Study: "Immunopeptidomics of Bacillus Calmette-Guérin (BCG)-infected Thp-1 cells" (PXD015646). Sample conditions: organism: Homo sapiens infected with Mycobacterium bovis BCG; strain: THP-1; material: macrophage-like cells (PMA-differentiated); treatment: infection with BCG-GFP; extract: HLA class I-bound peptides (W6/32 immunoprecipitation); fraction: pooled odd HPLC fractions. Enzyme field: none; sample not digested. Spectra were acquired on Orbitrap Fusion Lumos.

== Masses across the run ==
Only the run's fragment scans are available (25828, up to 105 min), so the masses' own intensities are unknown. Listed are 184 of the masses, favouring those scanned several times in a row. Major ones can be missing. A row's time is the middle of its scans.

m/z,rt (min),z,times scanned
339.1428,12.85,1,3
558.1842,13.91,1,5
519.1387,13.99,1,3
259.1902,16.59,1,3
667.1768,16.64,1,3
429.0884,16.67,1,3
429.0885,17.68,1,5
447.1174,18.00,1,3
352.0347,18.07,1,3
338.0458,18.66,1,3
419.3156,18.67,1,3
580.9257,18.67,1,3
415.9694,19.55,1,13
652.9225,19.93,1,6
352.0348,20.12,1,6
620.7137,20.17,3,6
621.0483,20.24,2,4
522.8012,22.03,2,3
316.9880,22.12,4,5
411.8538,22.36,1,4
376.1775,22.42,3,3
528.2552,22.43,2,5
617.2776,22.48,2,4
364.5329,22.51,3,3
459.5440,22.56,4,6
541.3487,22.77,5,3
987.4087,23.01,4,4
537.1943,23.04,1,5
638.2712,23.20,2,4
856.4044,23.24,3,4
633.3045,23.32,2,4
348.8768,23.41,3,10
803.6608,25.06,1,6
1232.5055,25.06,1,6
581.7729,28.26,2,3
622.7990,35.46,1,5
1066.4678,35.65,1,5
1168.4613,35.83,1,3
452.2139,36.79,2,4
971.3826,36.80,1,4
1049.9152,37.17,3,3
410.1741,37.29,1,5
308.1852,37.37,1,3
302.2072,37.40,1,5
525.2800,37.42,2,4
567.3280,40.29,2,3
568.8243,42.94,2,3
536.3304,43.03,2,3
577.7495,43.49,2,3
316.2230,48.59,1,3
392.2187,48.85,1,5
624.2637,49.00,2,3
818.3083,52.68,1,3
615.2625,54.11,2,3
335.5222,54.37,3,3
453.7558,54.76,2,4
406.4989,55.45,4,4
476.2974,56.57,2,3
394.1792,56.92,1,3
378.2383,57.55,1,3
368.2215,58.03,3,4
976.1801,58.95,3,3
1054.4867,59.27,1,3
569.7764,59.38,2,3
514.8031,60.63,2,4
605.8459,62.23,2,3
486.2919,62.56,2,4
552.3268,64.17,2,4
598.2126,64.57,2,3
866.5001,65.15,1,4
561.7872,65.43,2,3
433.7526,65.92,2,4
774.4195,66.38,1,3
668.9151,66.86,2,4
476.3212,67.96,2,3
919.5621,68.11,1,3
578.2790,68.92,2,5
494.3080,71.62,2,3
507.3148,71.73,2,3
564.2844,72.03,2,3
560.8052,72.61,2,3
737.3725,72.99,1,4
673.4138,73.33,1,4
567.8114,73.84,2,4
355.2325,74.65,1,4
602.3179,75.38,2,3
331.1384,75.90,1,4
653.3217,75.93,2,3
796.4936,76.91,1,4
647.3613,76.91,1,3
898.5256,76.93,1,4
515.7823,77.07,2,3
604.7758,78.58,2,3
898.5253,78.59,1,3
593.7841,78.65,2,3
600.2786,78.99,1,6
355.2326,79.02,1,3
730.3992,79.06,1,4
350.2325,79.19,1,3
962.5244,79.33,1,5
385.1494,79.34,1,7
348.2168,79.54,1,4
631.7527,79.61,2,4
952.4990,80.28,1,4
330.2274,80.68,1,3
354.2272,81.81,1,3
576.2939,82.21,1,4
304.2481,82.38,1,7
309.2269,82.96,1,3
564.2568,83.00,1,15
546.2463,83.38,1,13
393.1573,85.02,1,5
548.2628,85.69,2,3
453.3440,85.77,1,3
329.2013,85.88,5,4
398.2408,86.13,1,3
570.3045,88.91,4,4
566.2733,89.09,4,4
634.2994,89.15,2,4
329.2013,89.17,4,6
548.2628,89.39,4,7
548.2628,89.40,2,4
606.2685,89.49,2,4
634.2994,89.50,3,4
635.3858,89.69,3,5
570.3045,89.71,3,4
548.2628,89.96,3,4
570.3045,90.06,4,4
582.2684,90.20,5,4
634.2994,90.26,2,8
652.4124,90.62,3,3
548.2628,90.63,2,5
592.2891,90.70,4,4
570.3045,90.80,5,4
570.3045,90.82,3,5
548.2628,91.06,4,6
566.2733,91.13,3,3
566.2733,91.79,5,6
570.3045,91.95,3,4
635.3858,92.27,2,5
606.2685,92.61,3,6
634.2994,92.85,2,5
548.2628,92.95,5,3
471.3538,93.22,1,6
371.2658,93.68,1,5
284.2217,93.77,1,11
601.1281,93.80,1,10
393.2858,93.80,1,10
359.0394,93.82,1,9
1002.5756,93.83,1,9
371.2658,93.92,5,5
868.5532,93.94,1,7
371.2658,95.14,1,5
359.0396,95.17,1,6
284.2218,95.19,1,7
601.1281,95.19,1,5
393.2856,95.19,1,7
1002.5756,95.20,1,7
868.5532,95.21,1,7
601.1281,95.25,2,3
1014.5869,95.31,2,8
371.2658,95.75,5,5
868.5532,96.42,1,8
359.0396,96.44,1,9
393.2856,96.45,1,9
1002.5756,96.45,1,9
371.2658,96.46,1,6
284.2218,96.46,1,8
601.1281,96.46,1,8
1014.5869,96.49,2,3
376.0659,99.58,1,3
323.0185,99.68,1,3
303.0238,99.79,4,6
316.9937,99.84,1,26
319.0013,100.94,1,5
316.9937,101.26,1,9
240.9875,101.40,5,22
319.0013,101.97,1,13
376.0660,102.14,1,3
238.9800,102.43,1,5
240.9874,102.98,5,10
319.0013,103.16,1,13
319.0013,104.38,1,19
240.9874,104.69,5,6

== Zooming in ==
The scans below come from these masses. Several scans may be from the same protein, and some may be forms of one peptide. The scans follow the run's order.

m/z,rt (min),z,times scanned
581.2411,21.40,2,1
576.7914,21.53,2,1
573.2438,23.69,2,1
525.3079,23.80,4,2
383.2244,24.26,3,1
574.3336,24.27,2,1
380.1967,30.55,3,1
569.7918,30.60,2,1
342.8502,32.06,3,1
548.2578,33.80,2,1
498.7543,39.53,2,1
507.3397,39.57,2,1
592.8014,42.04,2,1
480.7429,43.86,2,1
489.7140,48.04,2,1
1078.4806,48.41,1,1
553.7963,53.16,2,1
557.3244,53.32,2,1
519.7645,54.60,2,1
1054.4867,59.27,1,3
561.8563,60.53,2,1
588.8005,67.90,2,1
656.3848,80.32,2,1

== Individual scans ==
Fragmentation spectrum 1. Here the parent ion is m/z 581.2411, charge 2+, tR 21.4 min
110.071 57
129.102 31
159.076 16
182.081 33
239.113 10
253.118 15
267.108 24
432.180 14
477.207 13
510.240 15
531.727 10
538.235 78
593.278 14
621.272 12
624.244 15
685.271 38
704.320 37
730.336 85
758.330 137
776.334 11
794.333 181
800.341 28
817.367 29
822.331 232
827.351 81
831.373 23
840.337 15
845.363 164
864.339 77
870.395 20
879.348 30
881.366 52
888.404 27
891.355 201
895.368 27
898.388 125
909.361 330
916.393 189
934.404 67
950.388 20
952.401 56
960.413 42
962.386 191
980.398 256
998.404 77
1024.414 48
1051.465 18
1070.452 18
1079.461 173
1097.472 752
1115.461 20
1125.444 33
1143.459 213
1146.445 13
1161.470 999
Ions assigned:
182.08	y1 +Y
253.12	y2 +A
477.21	y4 +HS
624.24	y5 +M[Oxidation]
895.37	y7 +RD
1024.41	y8 +E
267.11	b2 +HE
538.24	b4 +RD
685.27	b5 +M[Oxidation]
822.33	b6 +H
909.36	b7 +S
980.40	b8 +A
831.37	y7-CH4SO
960.41	y8-CH4SO
621.27	b5-CH4SO
758.33	b6-CH4SO
845.36	b7-CH4SO
891.36	b7-H2O
916.39	b8-CH4SO
962.39	b8-H2O
510.24	a4
794.33	a6
881.37	a7
952.40	a8
1161.47	p
110.07	imm(H)
Sequences that fit:
#1 HERDM[Oxidation]HSAY | 99%
Protein: U1 small nuclear ribonucleoprotein 70 kDa (SNRNP70, P08621, Homo sapiens)

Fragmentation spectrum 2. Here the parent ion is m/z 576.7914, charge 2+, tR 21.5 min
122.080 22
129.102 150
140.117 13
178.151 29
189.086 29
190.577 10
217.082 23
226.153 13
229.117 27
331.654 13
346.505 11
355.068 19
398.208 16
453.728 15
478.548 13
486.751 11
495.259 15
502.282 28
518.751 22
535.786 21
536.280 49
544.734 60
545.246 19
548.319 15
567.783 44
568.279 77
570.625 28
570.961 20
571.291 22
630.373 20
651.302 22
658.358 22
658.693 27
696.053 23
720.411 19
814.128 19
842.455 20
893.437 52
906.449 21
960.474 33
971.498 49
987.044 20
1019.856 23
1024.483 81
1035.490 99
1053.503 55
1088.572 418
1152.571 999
Ions assigned:
651.30	y5
893.44	y7 +NK
1024.48	y8 +M
502.28	b4
630.37	b5 +K
906.45	b7 +M[Oxidation]E
453.73	b7(2+)
1035.49	b8 +E
229.12	y2-H2O
960.47	y8-CH4SO
842.46	b7-CH4SO
971.50	b8-CH4SO
567.78	p-H2O(2+)
568.28	p-NH3(2+)
1152.57	p
Sequences that fit:
#1 KMNKKM[Oxidation]EEV | 99%
Protein: Poly [ADP-ribose] polymerase 1 (PARP1, P09874, Homo sapiens)

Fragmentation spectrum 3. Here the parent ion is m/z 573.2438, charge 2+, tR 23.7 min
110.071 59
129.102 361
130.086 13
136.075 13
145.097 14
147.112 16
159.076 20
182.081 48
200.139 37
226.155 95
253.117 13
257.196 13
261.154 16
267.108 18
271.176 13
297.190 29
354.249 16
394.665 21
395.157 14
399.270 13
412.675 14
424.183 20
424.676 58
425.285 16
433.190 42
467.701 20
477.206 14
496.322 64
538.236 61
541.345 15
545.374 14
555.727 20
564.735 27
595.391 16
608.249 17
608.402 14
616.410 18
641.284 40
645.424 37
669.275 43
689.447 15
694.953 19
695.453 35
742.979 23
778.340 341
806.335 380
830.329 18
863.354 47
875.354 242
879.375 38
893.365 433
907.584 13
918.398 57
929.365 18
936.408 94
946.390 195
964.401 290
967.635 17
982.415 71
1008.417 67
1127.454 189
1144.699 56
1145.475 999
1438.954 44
Against scan 1, the neutral mass is about 15.99 Da lighter. The peaks in common include that scan's b2, b4, y1, y2 and y4. Moved by the same mass: scan 1's b5 to 669.28, b6 to 806.34, b7 to 893.37, b8 to 964.40, y5 to 608.25.
Ions assigned:
182.08	y1 +Y
253.12	y2 +A
477.21	y4 +HS
608.25	y5 +M
879.38	y7 +RD
1008.42	y8 +E
267.11	b2 +HE
538.24	b4 +RD
669.28	b5 +M
806.34	b6 +H
893.37	b7 +S
964.40	b8 +A
394.67	b6-H2O(2+)
395.16	b6-NH3(2+)
875.35	b7-H2O
946.39	b8-H2O
641.28	a5
778.34	a6
936.41	a8
1145.48	p
110.07	imm(H)
136.08	imm(Y)
Sequences that fit:
#1 HERDMHSAY | 99%
Protein: U1 small nuclear ribonucleoprotein 70 kDa (SNRNP70, P08621, Homo sapiens)

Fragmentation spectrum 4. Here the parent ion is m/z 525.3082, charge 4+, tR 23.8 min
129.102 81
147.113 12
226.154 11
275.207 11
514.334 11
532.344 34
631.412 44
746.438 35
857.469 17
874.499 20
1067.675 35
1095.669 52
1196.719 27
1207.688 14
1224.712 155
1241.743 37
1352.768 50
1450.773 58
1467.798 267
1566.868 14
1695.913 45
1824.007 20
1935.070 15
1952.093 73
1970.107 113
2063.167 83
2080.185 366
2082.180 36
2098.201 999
Ions assigned:
147.11	y1 +K
275.21	y2 +K
532.34	y4 +EK
631.41	y5 +V
746.44	y6 +D
874.50	y7 +Q
1095.67	b10
1224.71	b11 +E
1352.77	b12 +Q
1467.80	b13 +D
1566.87	b14 +V
1695.91	b15 +E
1824.01	b16 +K
1952.09	b17 +K
129.10	y1-H2O
514.33	y4-H2O
857.47	y7-NH3
1207.69	b11-NH3
1450.77	b13-NH3
1935.07	b17-NH3
1067.68	a10
1196.72	a11
2098.20	p
Sequences that fit:
#1 IRAKRAKEAAEQDVEKKK | 90%
Protein: Large ribosomal subunit protein eL13 (RPL13, P26373, Homo sapiens)

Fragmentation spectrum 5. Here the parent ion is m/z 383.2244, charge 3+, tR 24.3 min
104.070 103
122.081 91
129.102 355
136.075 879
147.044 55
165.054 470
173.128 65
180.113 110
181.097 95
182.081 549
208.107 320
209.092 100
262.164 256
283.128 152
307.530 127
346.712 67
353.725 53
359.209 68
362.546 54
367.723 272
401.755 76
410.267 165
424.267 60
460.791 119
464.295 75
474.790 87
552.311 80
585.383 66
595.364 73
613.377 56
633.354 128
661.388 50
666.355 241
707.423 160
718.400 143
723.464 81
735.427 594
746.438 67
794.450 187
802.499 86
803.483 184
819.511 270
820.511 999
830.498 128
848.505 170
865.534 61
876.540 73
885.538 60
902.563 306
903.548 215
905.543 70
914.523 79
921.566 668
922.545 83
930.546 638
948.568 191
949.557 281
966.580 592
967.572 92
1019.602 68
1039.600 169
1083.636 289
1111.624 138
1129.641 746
Ions assigned:
182.08	y1 +Y
283.13	y2 +T
552.31	y4 +RI
666.36	y5 +N
794.45	y6 +K
922.55	y7 +K
1019.60	y8 +P
865.53	b7
966.58	b8 +T
208.11	b2-H2O
209.09	b2-NH3
464.30	b4-H2O
735.43	b6-NH3
367.72	b6-H2O(2+)
848.51	b7-NH3
424.27	b7-H2O(2+)
948.57	b8-H2O
949.56	b8-NH3
474.79	b8-H2O(2+)
136.08	imm(Y)
Sequences that fit:
#1 QPKKNRITY | 99%
Protein: Rab proteins geranylgeranyltransferase component A 1 (CHM, P24386, Homo sapiens)

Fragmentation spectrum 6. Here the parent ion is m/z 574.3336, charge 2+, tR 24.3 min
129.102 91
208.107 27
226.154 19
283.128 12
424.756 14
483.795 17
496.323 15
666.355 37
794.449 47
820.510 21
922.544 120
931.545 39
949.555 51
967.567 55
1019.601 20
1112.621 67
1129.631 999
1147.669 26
The same neutral mass as scan 5, in a different charge state and at about the same time. Recurring here: scan 5's y2, y5, y6, y7 and y8.
Ions assigned:
283.13	y2 +TY
666.36	y5 +NRI
794.45	y6 +K
922.54	y7 +K
1019.60	y8 +P
483.80	b8(2+)
208.11	b2-H2O
424.76	b7-NH3(2+)
949.56	b8-NH3
Sequences that fit:
#1 QPKKNRITY | 99%
Protein: Rab proteins geranylgeranyltransferase component A 1 (CHM, P24386, Homo sapiens)

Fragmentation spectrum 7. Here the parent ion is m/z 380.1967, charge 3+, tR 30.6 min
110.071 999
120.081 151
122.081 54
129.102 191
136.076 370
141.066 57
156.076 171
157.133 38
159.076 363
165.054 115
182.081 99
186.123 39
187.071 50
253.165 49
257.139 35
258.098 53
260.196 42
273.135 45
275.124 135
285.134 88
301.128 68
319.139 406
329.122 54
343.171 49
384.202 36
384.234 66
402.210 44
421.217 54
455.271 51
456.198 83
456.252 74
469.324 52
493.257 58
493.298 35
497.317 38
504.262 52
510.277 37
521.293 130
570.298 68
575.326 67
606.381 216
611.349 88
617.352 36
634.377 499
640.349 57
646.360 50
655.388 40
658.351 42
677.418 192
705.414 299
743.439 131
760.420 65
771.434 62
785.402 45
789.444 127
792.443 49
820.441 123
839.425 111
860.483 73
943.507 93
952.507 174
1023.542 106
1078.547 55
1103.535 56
Ions assigned:
182.08	y1 +Y
319.14	y2 +H
456.20	y3 +H
839.43	y6 +RNL
952.51	y7 +I
1023.54	y8 +A
187.07	b2 +DA
456.25	b4 +IR
570.30	b5 +N
820.44	b7 +LH
301.13	y2-H2O
402.21	b7-NH3(2+)
159.08	a2
792.44	a7
275.12	HH internal
384.23	IRN internal
455.27	AIRN internal
497.32	IRNL internal
521.29	RNLH internal
110.07	imm(H)
136.08	imm(Y)
Sequences that fit:
#1 DAIRNLHHY | 99%
Protein: RNA-binding protein 4B (RBM4B, Q9BQ04, Homo sapiens) (or a close relative)

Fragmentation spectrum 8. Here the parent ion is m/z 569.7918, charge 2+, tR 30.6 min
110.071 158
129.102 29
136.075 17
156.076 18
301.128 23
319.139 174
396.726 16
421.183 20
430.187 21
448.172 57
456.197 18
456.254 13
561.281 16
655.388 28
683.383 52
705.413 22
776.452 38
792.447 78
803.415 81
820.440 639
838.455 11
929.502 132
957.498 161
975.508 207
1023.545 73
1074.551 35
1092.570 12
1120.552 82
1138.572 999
Same neutral mass as scan 7, at another charge and at about the same time. Shared peaks include scan 7's b4, b7, y2, y3 and y8.
Ions assigned:
319.14	y2 +HY
456.20	y3 +H
1023.55	y8
456.25	b4
683.38	b6 +NL
820.44	b7 +H
957.50	b8 +H
301.13	y2-H2O
803.42	b7-NH3
655.39	a6
792.45	a7
929.50	a8
561.28	p-NH3(2+)
1138.57	p
110.07	imm(H)
136.08	imm(Y)
Sequences that fit:
#1 DAIRNLHHY | 99%
Protein: RNA-binding protein 4B (RBM4B, Q9BQ04, Homo sapiens) (or a close relative)

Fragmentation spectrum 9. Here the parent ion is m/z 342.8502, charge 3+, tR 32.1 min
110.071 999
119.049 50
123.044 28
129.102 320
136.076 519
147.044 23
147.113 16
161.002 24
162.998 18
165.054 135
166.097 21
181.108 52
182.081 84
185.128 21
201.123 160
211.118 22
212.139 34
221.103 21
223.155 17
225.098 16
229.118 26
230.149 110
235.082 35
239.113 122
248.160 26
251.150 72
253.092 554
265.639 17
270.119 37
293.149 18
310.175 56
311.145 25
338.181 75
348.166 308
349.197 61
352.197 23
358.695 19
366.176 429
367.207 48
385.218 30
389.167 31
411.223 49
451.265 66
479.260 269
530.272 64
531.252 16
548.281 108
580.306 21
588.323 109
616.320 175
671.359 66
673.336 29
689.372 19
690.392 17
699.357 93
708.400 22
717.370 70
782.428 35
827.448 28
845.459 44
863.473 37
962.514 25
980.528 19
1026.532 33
Ions assigned:
182.08	y1 +Y
310.18	y2 +K
411.22	y3 +T
548.28	y4 +H
253.09	b2 +HD
366.18	b3 +I
479.26	b4 +L
616.32	b5 +H
717.37	b6 +T
845.46	b7 +K
293.15	y2-NH3
530.27	y4-H2O
531.25	y4-NH3
265.64	y4-H2O(2+)
235.08	b2-H2O
348.17	b3-H2O
699.36	b6-H2O
827.45	b7-H2O
225.10	a2
338.18	a3
451.27	a4
588.32	a5
689.37	a6
1026.53	p
201.12	DI-CO internal
211.12	HT-CO internal
212.14	TK-H2O internal
221.10	HT-H2O internal
223.16	LH-CO internal
229.12	DI internal
230.15	TK internal
239.11	HT internal
251.15	LH internal
349.20	HTK-H2O internal
352.20	LHT internal
367.21	HTK internal
110.07	imm(H)
136.08	imm(Y)
Sequences that fit:
#1 HDILHTKY | 99%
Protein: Piezo-type mechanosensitive ion channel component 1 (PIEZO1, Q92508, Homo sapiens)

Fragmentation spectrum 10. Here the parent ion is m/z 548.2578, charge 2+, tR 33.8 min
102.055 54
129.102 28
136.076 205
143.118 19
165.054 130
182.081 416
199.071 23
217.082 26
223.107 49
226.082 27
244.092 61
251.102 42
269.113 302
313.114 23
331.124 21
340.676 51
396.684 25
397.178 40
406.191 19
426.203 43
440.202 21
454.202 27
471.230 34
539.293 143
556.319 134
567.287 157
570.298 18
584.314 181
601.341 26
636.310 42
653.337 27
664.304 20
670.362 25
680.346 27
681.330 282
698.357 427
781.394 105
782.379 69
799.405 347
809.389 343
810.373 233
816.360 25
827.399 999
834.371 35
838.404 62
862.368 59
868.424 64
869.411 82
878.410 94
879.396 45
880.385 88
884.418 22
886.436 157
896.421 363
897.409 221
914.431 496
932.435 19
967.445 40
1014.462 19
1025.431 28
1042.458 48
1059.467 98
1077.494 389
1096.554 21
Ions assigned:
182.08	y1 +Y
269.11	y2 +S
838.40	y7
967.45	y8 +E
471.23	b4
584.31	b5 +I
698.36	b6 +N
827.40	b7 +E
914.43	b8 +S
251.10	y2-H2O
397.18	b3-NH3
454.20	b4-NH3
567.29	b5-NH3
680.35	b6-H2O
681.33	b6-NH3
340.68	b6-H2O(2+)
809.39	b7-H2O
810.37	b7-NH3
896.42	b8-H2O
897.41	b8-NH3
556.32	a5
670.36	a6
799.41	a7
886.44	a8
199.07	ES-H2O internal
217.08	ES internal
226.08	NE-H2O internal
244.09	NE internal
313.11	NES-H2O internal
331.12	NES internal
102.06	imm(E)
136.08	imm(Y)
Sequences that fit:
#1 QERGINESY | 99%
Protein: Palmitoyl-protein thioesterase 1 (PPT1, P50897, Homo sapiens)

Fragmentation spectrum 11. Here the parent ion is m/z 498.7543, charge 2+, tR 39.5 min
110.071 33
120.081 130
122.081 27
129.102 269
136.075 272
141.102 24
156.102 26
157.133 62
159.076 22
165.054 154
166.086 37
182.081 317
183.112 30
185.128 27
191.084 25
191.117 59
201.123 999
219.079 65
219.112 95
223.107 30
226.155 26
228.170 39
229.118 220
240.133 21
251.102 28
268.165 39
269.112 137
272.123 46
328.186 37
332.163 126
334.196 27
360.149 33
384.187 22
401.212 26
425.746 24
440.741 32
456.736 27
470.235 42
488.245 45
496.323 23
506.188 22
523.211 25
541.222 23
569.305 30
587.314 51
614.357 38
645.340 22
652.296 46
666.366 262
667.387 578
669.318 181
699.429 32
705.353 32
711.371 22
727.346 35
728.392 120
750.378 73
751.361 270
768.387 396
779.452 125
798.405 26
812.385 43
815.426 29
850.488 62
Ions assigned:
182.08	y1 +Y
269.11	y2 +S
541.22	y5 +GTN
669.32	y6 +K
768.39	y7 +V
229.12	b2 +DI
328.19	b3 +V
728.39	b7
815.43	b8 +S
251.10	y2-H2O
523.21	y5-H2O
652.30	y6-NH3
750.38	y7-H2O
751.36	y7-NH3
711.37	b7-NH3
201.12	a2
159.08	GT internal
228.17	VK internal
360.15	GTNS internal
401.21	KGTN internal
136.08	imm(Y)
Sequences that fit:
#1 DIVKGTNSY | 99%
Protein: Poly [ADP-ribose] polymerase 1 (PARP1, P09874, Homo sapiens)

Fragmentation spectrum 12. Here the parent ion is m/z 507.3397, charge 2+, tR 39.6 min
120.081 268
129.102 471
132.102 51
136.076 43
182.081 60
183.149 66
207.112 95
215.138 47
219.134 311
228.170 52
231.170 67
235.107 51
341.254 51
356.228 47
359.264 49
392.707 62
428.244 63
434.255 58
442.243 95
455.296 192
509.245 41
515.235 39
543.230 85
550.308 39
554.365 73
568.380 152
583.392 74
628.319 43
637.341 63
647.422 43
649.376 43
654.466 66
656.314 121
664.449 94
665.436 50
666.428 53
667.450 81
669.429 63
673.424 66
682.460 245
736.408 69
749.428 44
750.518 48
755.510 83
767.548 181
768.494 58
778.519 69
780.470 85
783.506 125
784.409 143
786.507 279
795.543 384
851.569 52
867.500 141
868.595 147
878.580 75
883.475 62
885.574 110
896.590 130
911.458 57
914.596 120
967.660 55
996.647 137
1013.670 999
Ions assigned:
219.13	y2 +TV
673.42	y6
786.51	y7 +L
885.57	y8 +V
228.17	b2 +KV
341.25	b3 +L
455.30	b4 +N
583.39	b5 +K
682.46	b6 +V
795.54	b7 +I
896.59	b8 +T
768.49	y7-H2O
664.45	b6-H2O
665.44	b6-NH3
778.52	b7-NH3
878.58	b8-H2O
654.47	a6
767.55	a7
868.60	a8
1013.67	p
356.23	LNK internal
Sequences that fit:
#1 KVLNKVITV | 99%
Protein: WASH complex subunit 4 (WASHC4, Q2M389, Homo sapiens)

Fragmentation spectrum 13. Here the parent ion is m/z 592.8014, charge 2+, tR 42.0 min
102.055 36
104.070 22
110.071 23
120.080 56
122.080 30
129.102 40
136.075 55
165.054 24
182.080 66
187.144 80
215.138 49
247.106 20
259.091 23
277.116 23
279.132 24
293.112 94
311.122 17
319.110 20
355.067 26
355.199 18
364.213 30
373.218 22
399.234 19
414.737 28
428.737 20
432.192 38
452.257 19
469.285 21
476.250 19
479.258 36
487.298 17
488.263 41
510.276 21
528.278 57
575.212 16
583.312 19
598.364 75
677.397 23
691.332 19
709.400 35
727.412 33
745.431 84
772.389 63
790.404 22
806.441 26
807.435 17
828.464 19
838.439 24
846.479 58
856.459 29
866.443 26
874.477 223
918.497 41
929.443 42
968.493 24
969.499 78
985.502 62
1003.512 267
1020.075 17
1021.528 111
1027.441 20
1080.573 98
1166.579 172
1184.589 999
Ions assigned:
182.08	y1 +Y
311.12	y2 +E
528.28	y8(2+)
399.23	b3 +ELR
598.36	b5 +AK
745.43	b6 +F
373.22	b6(2+)
874.48	b7 +E
1003.51	b8 +E
293.11	y2-H2O
452.26	b4-H2O
364.21	b6-H2O(2+)
856.46	b7-H2O
428.74	b7-H2O(2+)
985.50	b8-H2O
102.06	a1
215.14	a2
846.48	a7
1184.59	p
476.25	AKFE internal
120.08	imm(F)
136.08	imm(Y)
Sequences that fit:
#1 ELRAKFEEY | 99%
Protein: RNA-binding protein 4B (RBM4B, Q9BQ04, Homo sapiens) (or a close relative)

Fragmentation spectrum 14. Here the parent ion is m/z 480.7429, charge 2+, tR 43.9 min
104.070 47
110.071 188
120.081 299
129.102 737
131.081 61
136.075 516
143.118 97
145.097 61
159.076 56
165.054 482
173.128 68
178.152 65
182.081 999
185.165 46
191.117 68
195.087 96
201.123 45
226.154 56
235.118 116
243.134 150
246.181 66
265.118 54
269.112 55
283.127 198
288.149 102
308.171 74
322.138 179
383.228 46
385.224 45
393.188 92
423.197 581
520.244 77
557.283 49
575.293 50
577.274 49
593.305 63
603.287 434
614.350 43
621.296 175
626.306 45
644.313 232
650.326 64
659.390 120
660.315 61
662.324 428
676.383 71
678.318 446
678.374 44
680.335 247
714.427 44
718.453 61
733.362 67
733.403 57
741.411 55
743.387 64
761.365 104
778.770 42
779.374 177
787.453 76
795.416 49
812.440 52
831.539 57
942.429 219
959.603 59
Ions assigned:
182.08	y1 +Y
235.12	b2 +HP
393.19	b4 +SA
593.31	b6 +LS
680.34	b7 +S
575.29	b6-H2O
288.15	b6-H2O(2+)
662.32	b7-H2O
110.07	imm(H)
136.08	imm(Y)
Sequences that fit:
#1 HPSALSSVY | 98%
Protein: Piezo-type mechanosensitive ion channel component 1 (PIEZO1, Q92508, Homo sapiens)

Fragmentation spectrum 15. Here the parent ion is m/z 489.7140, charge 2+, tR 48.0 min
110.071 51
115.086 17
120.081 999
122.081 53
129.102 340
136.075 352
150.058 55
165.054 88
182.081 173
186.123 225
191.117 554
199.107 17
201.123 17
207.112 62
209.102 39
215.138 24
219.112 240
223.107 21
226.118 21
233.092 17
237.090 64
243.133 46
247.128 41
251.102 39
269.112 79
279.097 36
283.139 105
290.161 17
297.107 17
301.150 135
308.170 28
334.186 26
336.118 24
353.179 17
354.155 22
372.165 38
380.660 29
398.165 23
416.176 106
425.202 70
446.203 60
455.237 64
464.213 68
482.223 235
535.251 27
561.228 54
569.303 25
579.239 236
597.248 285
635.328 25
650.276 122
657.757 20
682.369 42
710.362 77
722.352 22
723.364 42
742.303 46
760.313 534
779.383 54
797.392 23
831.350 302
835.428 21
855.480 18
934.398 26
Ions assigned:
182.08	y1 +Y
297.11	y2 +D
425.20	y3 +K
482.22	y4 +G
597.25	y5 +D
760.31	y6 +Y
380.66	y6(2+)
831.35	y7 +A
416.18	y7(2+)
219.11	b2 +FA
279.10	y2-H2O
464.21	y4-H2O
579.24	y5-H2O
742.30	y6-H2O
191.12	a2
186.12	GK internal
301.15	DGK internal
336.12	YDG internal
120.08	imm(F)
136.08	imm(Y)
Sequences that fit:
#1 FAYDGKDY | 99%
Protein: HLA class I histocompatibility antigen, alpha chain E (HLA-E, P13747, Homo sapiens)

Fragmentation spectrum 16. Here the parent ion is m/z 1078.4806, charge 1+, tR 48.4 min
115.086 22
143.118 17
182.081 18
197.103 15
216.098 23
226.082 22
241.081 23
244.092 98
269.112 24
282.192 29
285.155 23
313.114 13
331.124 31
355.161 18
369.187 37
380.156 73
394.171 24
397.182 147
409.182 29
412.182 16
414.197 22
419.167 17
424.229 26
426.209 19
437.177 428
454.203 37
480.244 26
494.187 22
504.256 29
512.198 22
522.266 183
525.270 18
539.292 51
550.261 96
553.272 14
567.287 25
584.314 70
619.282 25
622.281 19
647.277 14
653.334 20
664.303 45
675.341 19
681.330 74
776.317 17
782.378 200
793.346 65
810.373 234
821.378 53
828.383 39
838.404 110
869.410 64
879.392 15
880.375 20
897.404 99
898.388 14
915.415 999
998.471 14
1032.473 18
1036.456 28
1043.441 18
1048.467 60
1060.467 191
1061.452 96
Relative to scan 10, the neutral mass is about 17.03 Da lighter. Recurring here: that scan's y1, y2 and y7. Shifted by that mass: that scan's b4 to 454.20, b5 to 567.29, b6 to 681.33, b7 to 810.37, b8 to 897.40.
Ions assigned:
182.08	y1 +Y
269.11	y2 +S
512.20	y4 +NE
838.40	y7 +RGI
241.08	b2 +[Gln->pyro-Glu]-QE
397.18	b3 +R
454.20	b4 +G
567.29	b5 +I
681.33	b6 +N
810.37	b7 +E
897.40	b8 +S
494.19	y4-H2O
821.38	y7-NH3
437.18	b4-NH3
550.26	b5-NH3
664.30	b6-NH3
793.35	b7-NH3
879.39	b8-H2O
880.38	b8-NH3
369.19	a3
426.21	a4
539.29	a5
653.33	a6
782.38	a7
869.41	a8
1060.47	p-H2O
1061.45	p-NH3
216.10	NE-CO internal
226.08	NE-H2O internal
244.09	NE internal
285.16	GIN internal
313.11	NES-H2O internal
331.12	NES internal
414.20	GINE internal
Sequences that fit:
#1 [Gln->pyro-Glu]-QERGINESY | 99%
Protein: Palmitoyl-protein thioesterase 1 (PPT1, P50897, Homo sapiens)

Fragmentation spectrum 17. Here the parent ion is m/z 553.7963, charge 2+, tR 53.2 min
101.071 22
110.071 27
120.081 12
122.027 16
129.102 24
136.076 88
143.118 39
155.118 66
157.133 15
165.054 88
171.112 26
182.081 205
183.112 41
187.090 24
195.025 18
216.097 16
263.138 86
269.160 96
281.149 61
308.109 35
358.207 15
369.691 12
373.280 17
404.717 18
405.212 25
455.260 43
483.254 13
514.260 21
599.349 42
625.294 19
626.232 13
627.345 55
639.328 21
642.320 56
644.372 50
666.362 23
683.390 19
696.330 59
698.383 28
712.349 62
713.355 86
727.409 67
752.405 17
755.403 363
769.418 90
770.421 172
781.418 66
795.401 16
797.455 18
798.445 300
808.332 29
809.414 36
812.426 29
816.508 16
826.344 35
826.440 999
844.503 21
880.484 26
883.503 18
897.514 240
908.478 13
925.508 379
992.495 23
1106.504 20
Ions assigned: none
Sequences that fit: no confident match

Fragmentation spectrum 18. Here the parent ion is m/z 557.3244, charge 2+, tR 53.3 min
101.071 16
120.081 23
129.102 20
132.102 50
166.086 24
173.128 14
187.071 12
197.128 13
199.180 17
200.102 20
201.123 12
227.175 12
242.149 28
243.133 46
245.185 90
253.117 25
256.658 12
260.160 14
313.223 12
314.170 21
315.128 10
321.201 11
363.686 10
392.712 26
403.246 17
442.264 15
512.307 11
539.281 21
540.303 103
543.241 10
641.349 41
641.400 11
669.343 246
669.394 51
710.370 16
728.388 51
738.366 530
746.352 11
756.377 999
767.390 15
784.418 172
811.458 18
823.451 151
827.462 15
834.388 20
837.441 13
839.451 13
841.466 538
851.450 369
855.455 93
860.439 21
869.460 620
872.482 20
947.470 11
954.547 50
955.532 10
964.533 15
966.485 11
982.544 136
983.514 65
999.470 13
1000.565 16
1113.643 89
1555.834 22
Ions assigned:
132.10	y1 +L
245.19	y2 +L
403.25	b3 +RVF
540.30	b4 +H
669.34	b5 +E
756.38	b6 +S
869.46	b7 +I
982.54	b8 +L
227.18	y2-H2O
738.37	b6-H2O
851.45	b7-H2O
964.53	b8-H2O
512.31	a4
641.35	a5
841.47	a7
954.55	a8
1113.64	p
173.13	SI-CO internal
201.12	SI internal
120.08	imm(F)
Sequences that fit:
#1 RVFHESILL | 99%
Protein: Inositol 1,4,5-trisphosphate-gated calcium channel ITPR1 (ITPR1, Q14643, Homo sapiens)

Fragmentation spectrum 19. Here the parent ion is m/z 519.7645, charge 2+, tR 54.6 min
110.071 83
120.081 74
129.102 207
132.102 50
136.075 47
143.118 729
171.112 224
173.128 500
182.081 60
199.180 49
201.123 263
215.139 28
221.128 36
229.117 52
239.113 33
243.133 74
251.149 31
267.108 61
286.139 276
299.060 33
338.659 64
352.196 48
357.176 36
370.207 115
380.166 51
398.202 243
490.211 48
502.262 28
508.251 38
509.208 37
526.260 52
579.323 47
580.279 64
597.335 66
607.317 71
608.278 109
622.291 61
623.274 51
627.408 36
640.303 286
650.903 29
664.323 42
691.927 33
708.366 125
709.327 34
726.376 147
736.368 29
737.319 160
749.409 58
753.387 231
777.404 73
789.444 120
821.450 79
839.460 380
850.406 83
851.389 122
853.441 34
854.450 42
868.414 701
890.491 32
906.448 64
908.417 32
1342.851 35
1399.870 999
Ions assigned:
132.10	y1 +L
398.20	y3 +HE
526.26	y4 +Q
640.30	y5 +N
753.39	y6 +L
868.41	y7 +D
171.11	b2 +GL
286.14	b3 +D
243.13	y2-H2O
508.25	y4-H2O
622.29	y5-H2O
623.27	y5-NH3
736.37	y6-NH3
850.41	y7-H2O
851.39	y7-NH3
143.12	a2
201.12	LD-CO internal
229.12	LD internal
239.11	HE-CO internal
267.11	HE internal
380.17	NQH internal
509.21	NQHE internal
110.07	imm(H)
Sequences that fit:
#1 GLDLNQHEL | 99%
Protein: Centrosomal protein of 295 kDa (CEP295, Q9C0D2, Homo sapiens)

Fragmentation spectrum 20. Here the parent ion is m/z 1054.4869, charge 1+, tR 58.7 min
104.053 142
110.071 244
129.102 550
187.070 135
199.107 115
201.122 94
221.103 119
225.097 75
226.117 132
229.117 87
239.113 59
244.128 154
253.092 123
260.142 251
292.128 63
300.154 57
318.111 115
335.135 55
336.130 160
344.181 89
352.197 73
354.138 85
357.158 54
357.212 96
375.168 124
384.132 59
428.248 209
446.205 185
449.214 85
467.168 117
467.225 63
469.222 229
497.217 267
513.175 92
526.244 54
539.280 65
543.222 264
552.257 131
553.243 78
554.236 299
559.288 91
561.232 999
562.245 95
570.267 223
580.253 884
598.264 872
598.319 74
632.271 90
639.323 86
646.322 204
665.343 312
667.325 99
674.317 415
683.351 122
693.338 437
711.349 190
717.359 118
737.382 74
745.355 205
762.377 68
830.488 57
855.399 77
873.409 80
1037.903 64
Ions assigned:
737.38	y6
187.07	b2 +DA
318.11	b3 +M
446.21	b4 +K
561.23	b5 +D
674.32	b6 +L
745.36	b7 +A
873.41	b8 +Q
292.13	y2-H2O
543.22	b5-H2O
855.40	b8-H2O
646.32	a6
717.36	a7
300.15	DLA internal
357.21	KDL internal
375.17	MKD internal
428.25	KDLA internal
104.05	imm(M)
Sequences that fit:
#1 DAMKDLAQY | 99%
Protein: Guanine nucleotide exchange factor VAV3 (VAV3, Q9UKW4, Homo sapiens)

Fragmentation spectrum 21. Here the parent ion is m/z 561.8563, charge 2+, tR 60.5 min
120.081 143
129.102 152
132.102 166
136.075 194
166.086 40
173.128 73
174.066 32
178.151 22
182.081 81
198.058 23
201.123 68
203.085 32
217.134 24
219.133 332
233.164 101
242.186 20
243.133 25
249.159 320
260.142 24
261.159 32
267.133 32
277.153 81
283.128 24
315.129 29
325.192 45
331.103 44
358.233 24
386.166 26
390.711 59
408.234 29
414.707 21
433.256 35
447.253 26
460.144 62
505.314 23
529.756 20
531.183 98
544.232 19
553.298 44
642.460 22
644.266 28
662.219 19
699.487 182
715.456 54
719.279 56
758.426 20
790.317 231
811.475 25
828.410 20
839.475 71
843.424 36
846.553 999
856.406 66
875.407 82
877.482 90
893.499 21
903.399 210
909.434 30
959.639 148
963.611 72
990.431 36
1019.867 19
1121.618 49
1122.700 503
Ions assigned:
132.10	y1 +L
642.46	y5
699.49	y6 +G
846.55	y7 +F
959.64	y8 +I
277.15	b2 +YI
249.16	a2
1122.70	p
120.08	imm(F)
136.08	imm(Y)
Sequences that fit:
#1 YIFGKRIIL | 99%
Protein: Arachidonate 5-lipoxygenase-activating protein (ALOX5AP, P20292, Homo sapiens)

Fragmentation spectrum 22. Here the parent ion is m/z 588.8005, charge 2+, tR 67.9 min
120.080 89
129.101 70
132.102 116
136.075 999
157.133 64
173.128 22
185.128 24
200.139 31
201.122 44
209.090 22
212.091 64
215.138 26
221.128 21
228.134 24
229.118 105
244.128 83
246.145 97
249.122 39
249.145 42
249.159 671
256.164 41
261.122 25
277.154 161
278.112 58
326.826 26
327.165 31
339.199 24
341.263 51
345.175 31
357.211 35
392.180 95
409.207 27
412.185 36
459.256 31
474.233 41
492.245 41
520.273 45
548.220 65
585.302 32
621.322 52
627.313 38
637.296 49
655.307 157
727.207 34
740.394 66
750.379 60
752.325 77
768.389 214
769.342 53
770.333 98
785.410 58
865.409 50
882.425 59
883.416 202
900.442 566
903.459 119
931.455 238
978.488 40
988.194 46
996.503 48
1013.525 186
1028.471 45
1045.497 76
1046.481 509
Ions assigned:
132.10	y1 +L
246.15	y2 +N
409.21	y3 +Y
785.41	y6 +KTF
900.44	y7 +D
1013.53	y8 +L
277.15	b2 +YL
392.18	b3 +D
520.27	b4 +K
621.32	b5 +T
768.39	b6 +F
931.46	b7 +Y
1045.50	b8 +N
228.13	y2-H2O
229.12	y2-NH3
882.43	y7-H2O
883.42	y7-NH3
996.50	y8-NH3
750.38	b6-H2O
1028.47	b8-NH3
249.16	a2
740.39	a6
903.46	a7
221.13	TF-CO internal
244.13	DK internal
249.12	TF internal
278.11	YN internal
327.17	DKT-H2O internal
345.18	DKT internal
357.21	LDK internal
412.19	TFY internal
492.25	DKTF internal
120.08	imm(F)
136.08	imm(Y)
Sequences that fit:
#1 YLDKTFYNL | 99%
Protein: WASH complex subunit 4 (WASHC4, Q2M389, Homo sapiens)

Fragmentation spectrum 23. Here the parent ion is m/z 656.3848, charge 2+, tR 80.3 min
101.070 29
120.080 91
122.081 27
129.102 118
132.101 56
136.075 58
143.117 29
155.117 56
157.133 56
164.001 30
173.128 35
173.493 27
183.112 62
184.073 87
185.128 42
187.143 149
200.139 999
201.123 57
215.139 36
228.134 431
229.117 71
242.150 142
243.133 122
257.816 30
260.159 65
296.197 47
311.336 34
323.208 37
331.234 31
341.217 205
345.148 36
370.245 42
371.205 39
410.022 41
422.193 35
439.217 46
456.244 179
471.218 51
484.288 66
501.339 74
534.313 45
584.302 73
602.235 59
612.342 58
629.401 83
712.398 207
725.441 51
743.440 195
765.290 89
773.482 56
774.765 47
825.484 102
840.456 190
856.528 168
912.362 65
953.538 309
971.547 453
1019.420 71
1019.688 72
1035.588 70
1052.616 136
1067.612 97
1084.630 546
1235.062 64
Ions assigned:
132.10	y1 +L
260.16	y2 +Q
501.34	y4 +KL
629.40	y5 +Q
743.44	y6 +N
856.53	y7 +L
971.55	y8 +D
1084.63	y9 +L
228.13	b2 +NL
341.22	b3 +L
456.24	b4 +D
1052.62	b9
242.15	y2-H2O
243.13	y2-NH3
953.54	y8-H2O
1067.61	y9-NH3
534.31	y9-NH3(2+)
323.21	b3-H2O
439.22	b4-NH3
1035.59	b9-NH3
200.14	a2
201.12	LD-CO internal
229.12	LD internal
370.25	QKL internal
371.21	NQK internal
471.22	DLNQ internal
484.29	LNQK internal
101.07	imm(Q)
Sequences that fit:
#1 NLLDLNQKLQL | 99%
Protein: Bridge-like lipid transfer protein family member 2 (BLTP2, Q14667, Homo sapiens)

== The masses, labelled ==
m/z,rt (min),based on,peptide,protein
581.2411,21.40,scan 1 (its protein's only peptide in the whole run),HERDM[Oxidation]HSAY,SNRNP70 (rests on one peptide)
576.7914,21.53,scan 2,KMNKKM[Oxidation]EEV,PARP1
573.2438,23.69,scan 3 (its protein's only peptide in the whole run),HERDMHSAY,SNRNP70 (rests on one peptide)
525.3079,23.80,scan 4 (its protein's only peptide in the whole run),IRAKRAKEAAEQDVEKKK,RPL13 (rests on one peptide)
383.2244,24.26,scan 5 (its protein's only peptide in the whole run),QPKKNRITY,CHM (rests on one peptide)
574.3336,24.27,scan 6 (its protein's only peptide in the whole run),QPKKNRITY,CHM (rests on one peptide)
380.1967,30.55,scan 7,DAIRNLHHY,RBM4B (or a close relative)
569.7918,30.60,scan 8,DAIRNLHHY,RBM4B (or a close relative)
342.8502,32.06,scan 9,HDILHTKY,PIEZO1
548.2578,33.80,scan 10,QERGINESY,PPT1
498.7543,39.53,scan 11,DIVKGTNSY,PARP1
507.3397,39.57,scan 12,KVLNKVITV,WASHC4
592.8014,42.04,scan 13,ELRAKFEEY,RBM4B (or a close relative)
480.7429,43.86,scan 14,HPSALSSVY,PIEZO1
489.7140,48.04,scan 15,FAYDGKDY,HLA-E
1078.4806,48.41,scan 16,[Gln->pyro-Glu]-QERGINESY,PPT1
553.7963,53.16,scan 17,unknown,-
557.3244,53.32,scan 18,RVFHESILL,ITPR1
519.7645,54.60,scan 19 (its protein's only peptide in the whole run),GLDLNQHEL,CEP295 (rests on one peptide)
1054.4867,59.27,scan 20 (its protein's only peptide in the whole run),DAMKDLAQY,VAV3 (rests on one peptide)
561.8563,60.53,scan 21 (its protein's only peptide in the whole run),YIFGKRIIL,ALOX5AP (rests on one peptide)
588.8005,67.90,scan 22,YLDKTFYNL,WASHC4
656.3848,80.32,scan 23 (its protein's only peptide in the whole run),NLLDLNQKLQL,BLTP2 (rests on one peptide)

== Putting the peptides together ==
- Scans 2 and 11: 2 peptides of Poly [ADP-ribose] polymerase 1 (PARP1, P09874, Homo sapiens). These scans cover residues 438-446 and 561-569 of its 1014 residues.
- Scans 7, 8 and 13: 2 peptides of RNA-binding protein 4B (RBM4B, Q9BQ04, Homo sapiens). These scans cover residues 50-58 and 93-101 of its 359 residues. Each could also come from a close relative.
- Scans 9 and 14: 2 peptides of Piezo-type mechanosensitive ion channel component 1 (PIEZO1, Q92508, Homo sapiens). These scans cover residues 215-223 and 1947-1954 of its 2521 residues.
- Scans 12 and 22: 2 peptides of WASH complex subunit 4 (WASHC4, Q2M389, Homo sapiens). These scans cover residues 85-93 and 732-740 of its 1173 residues.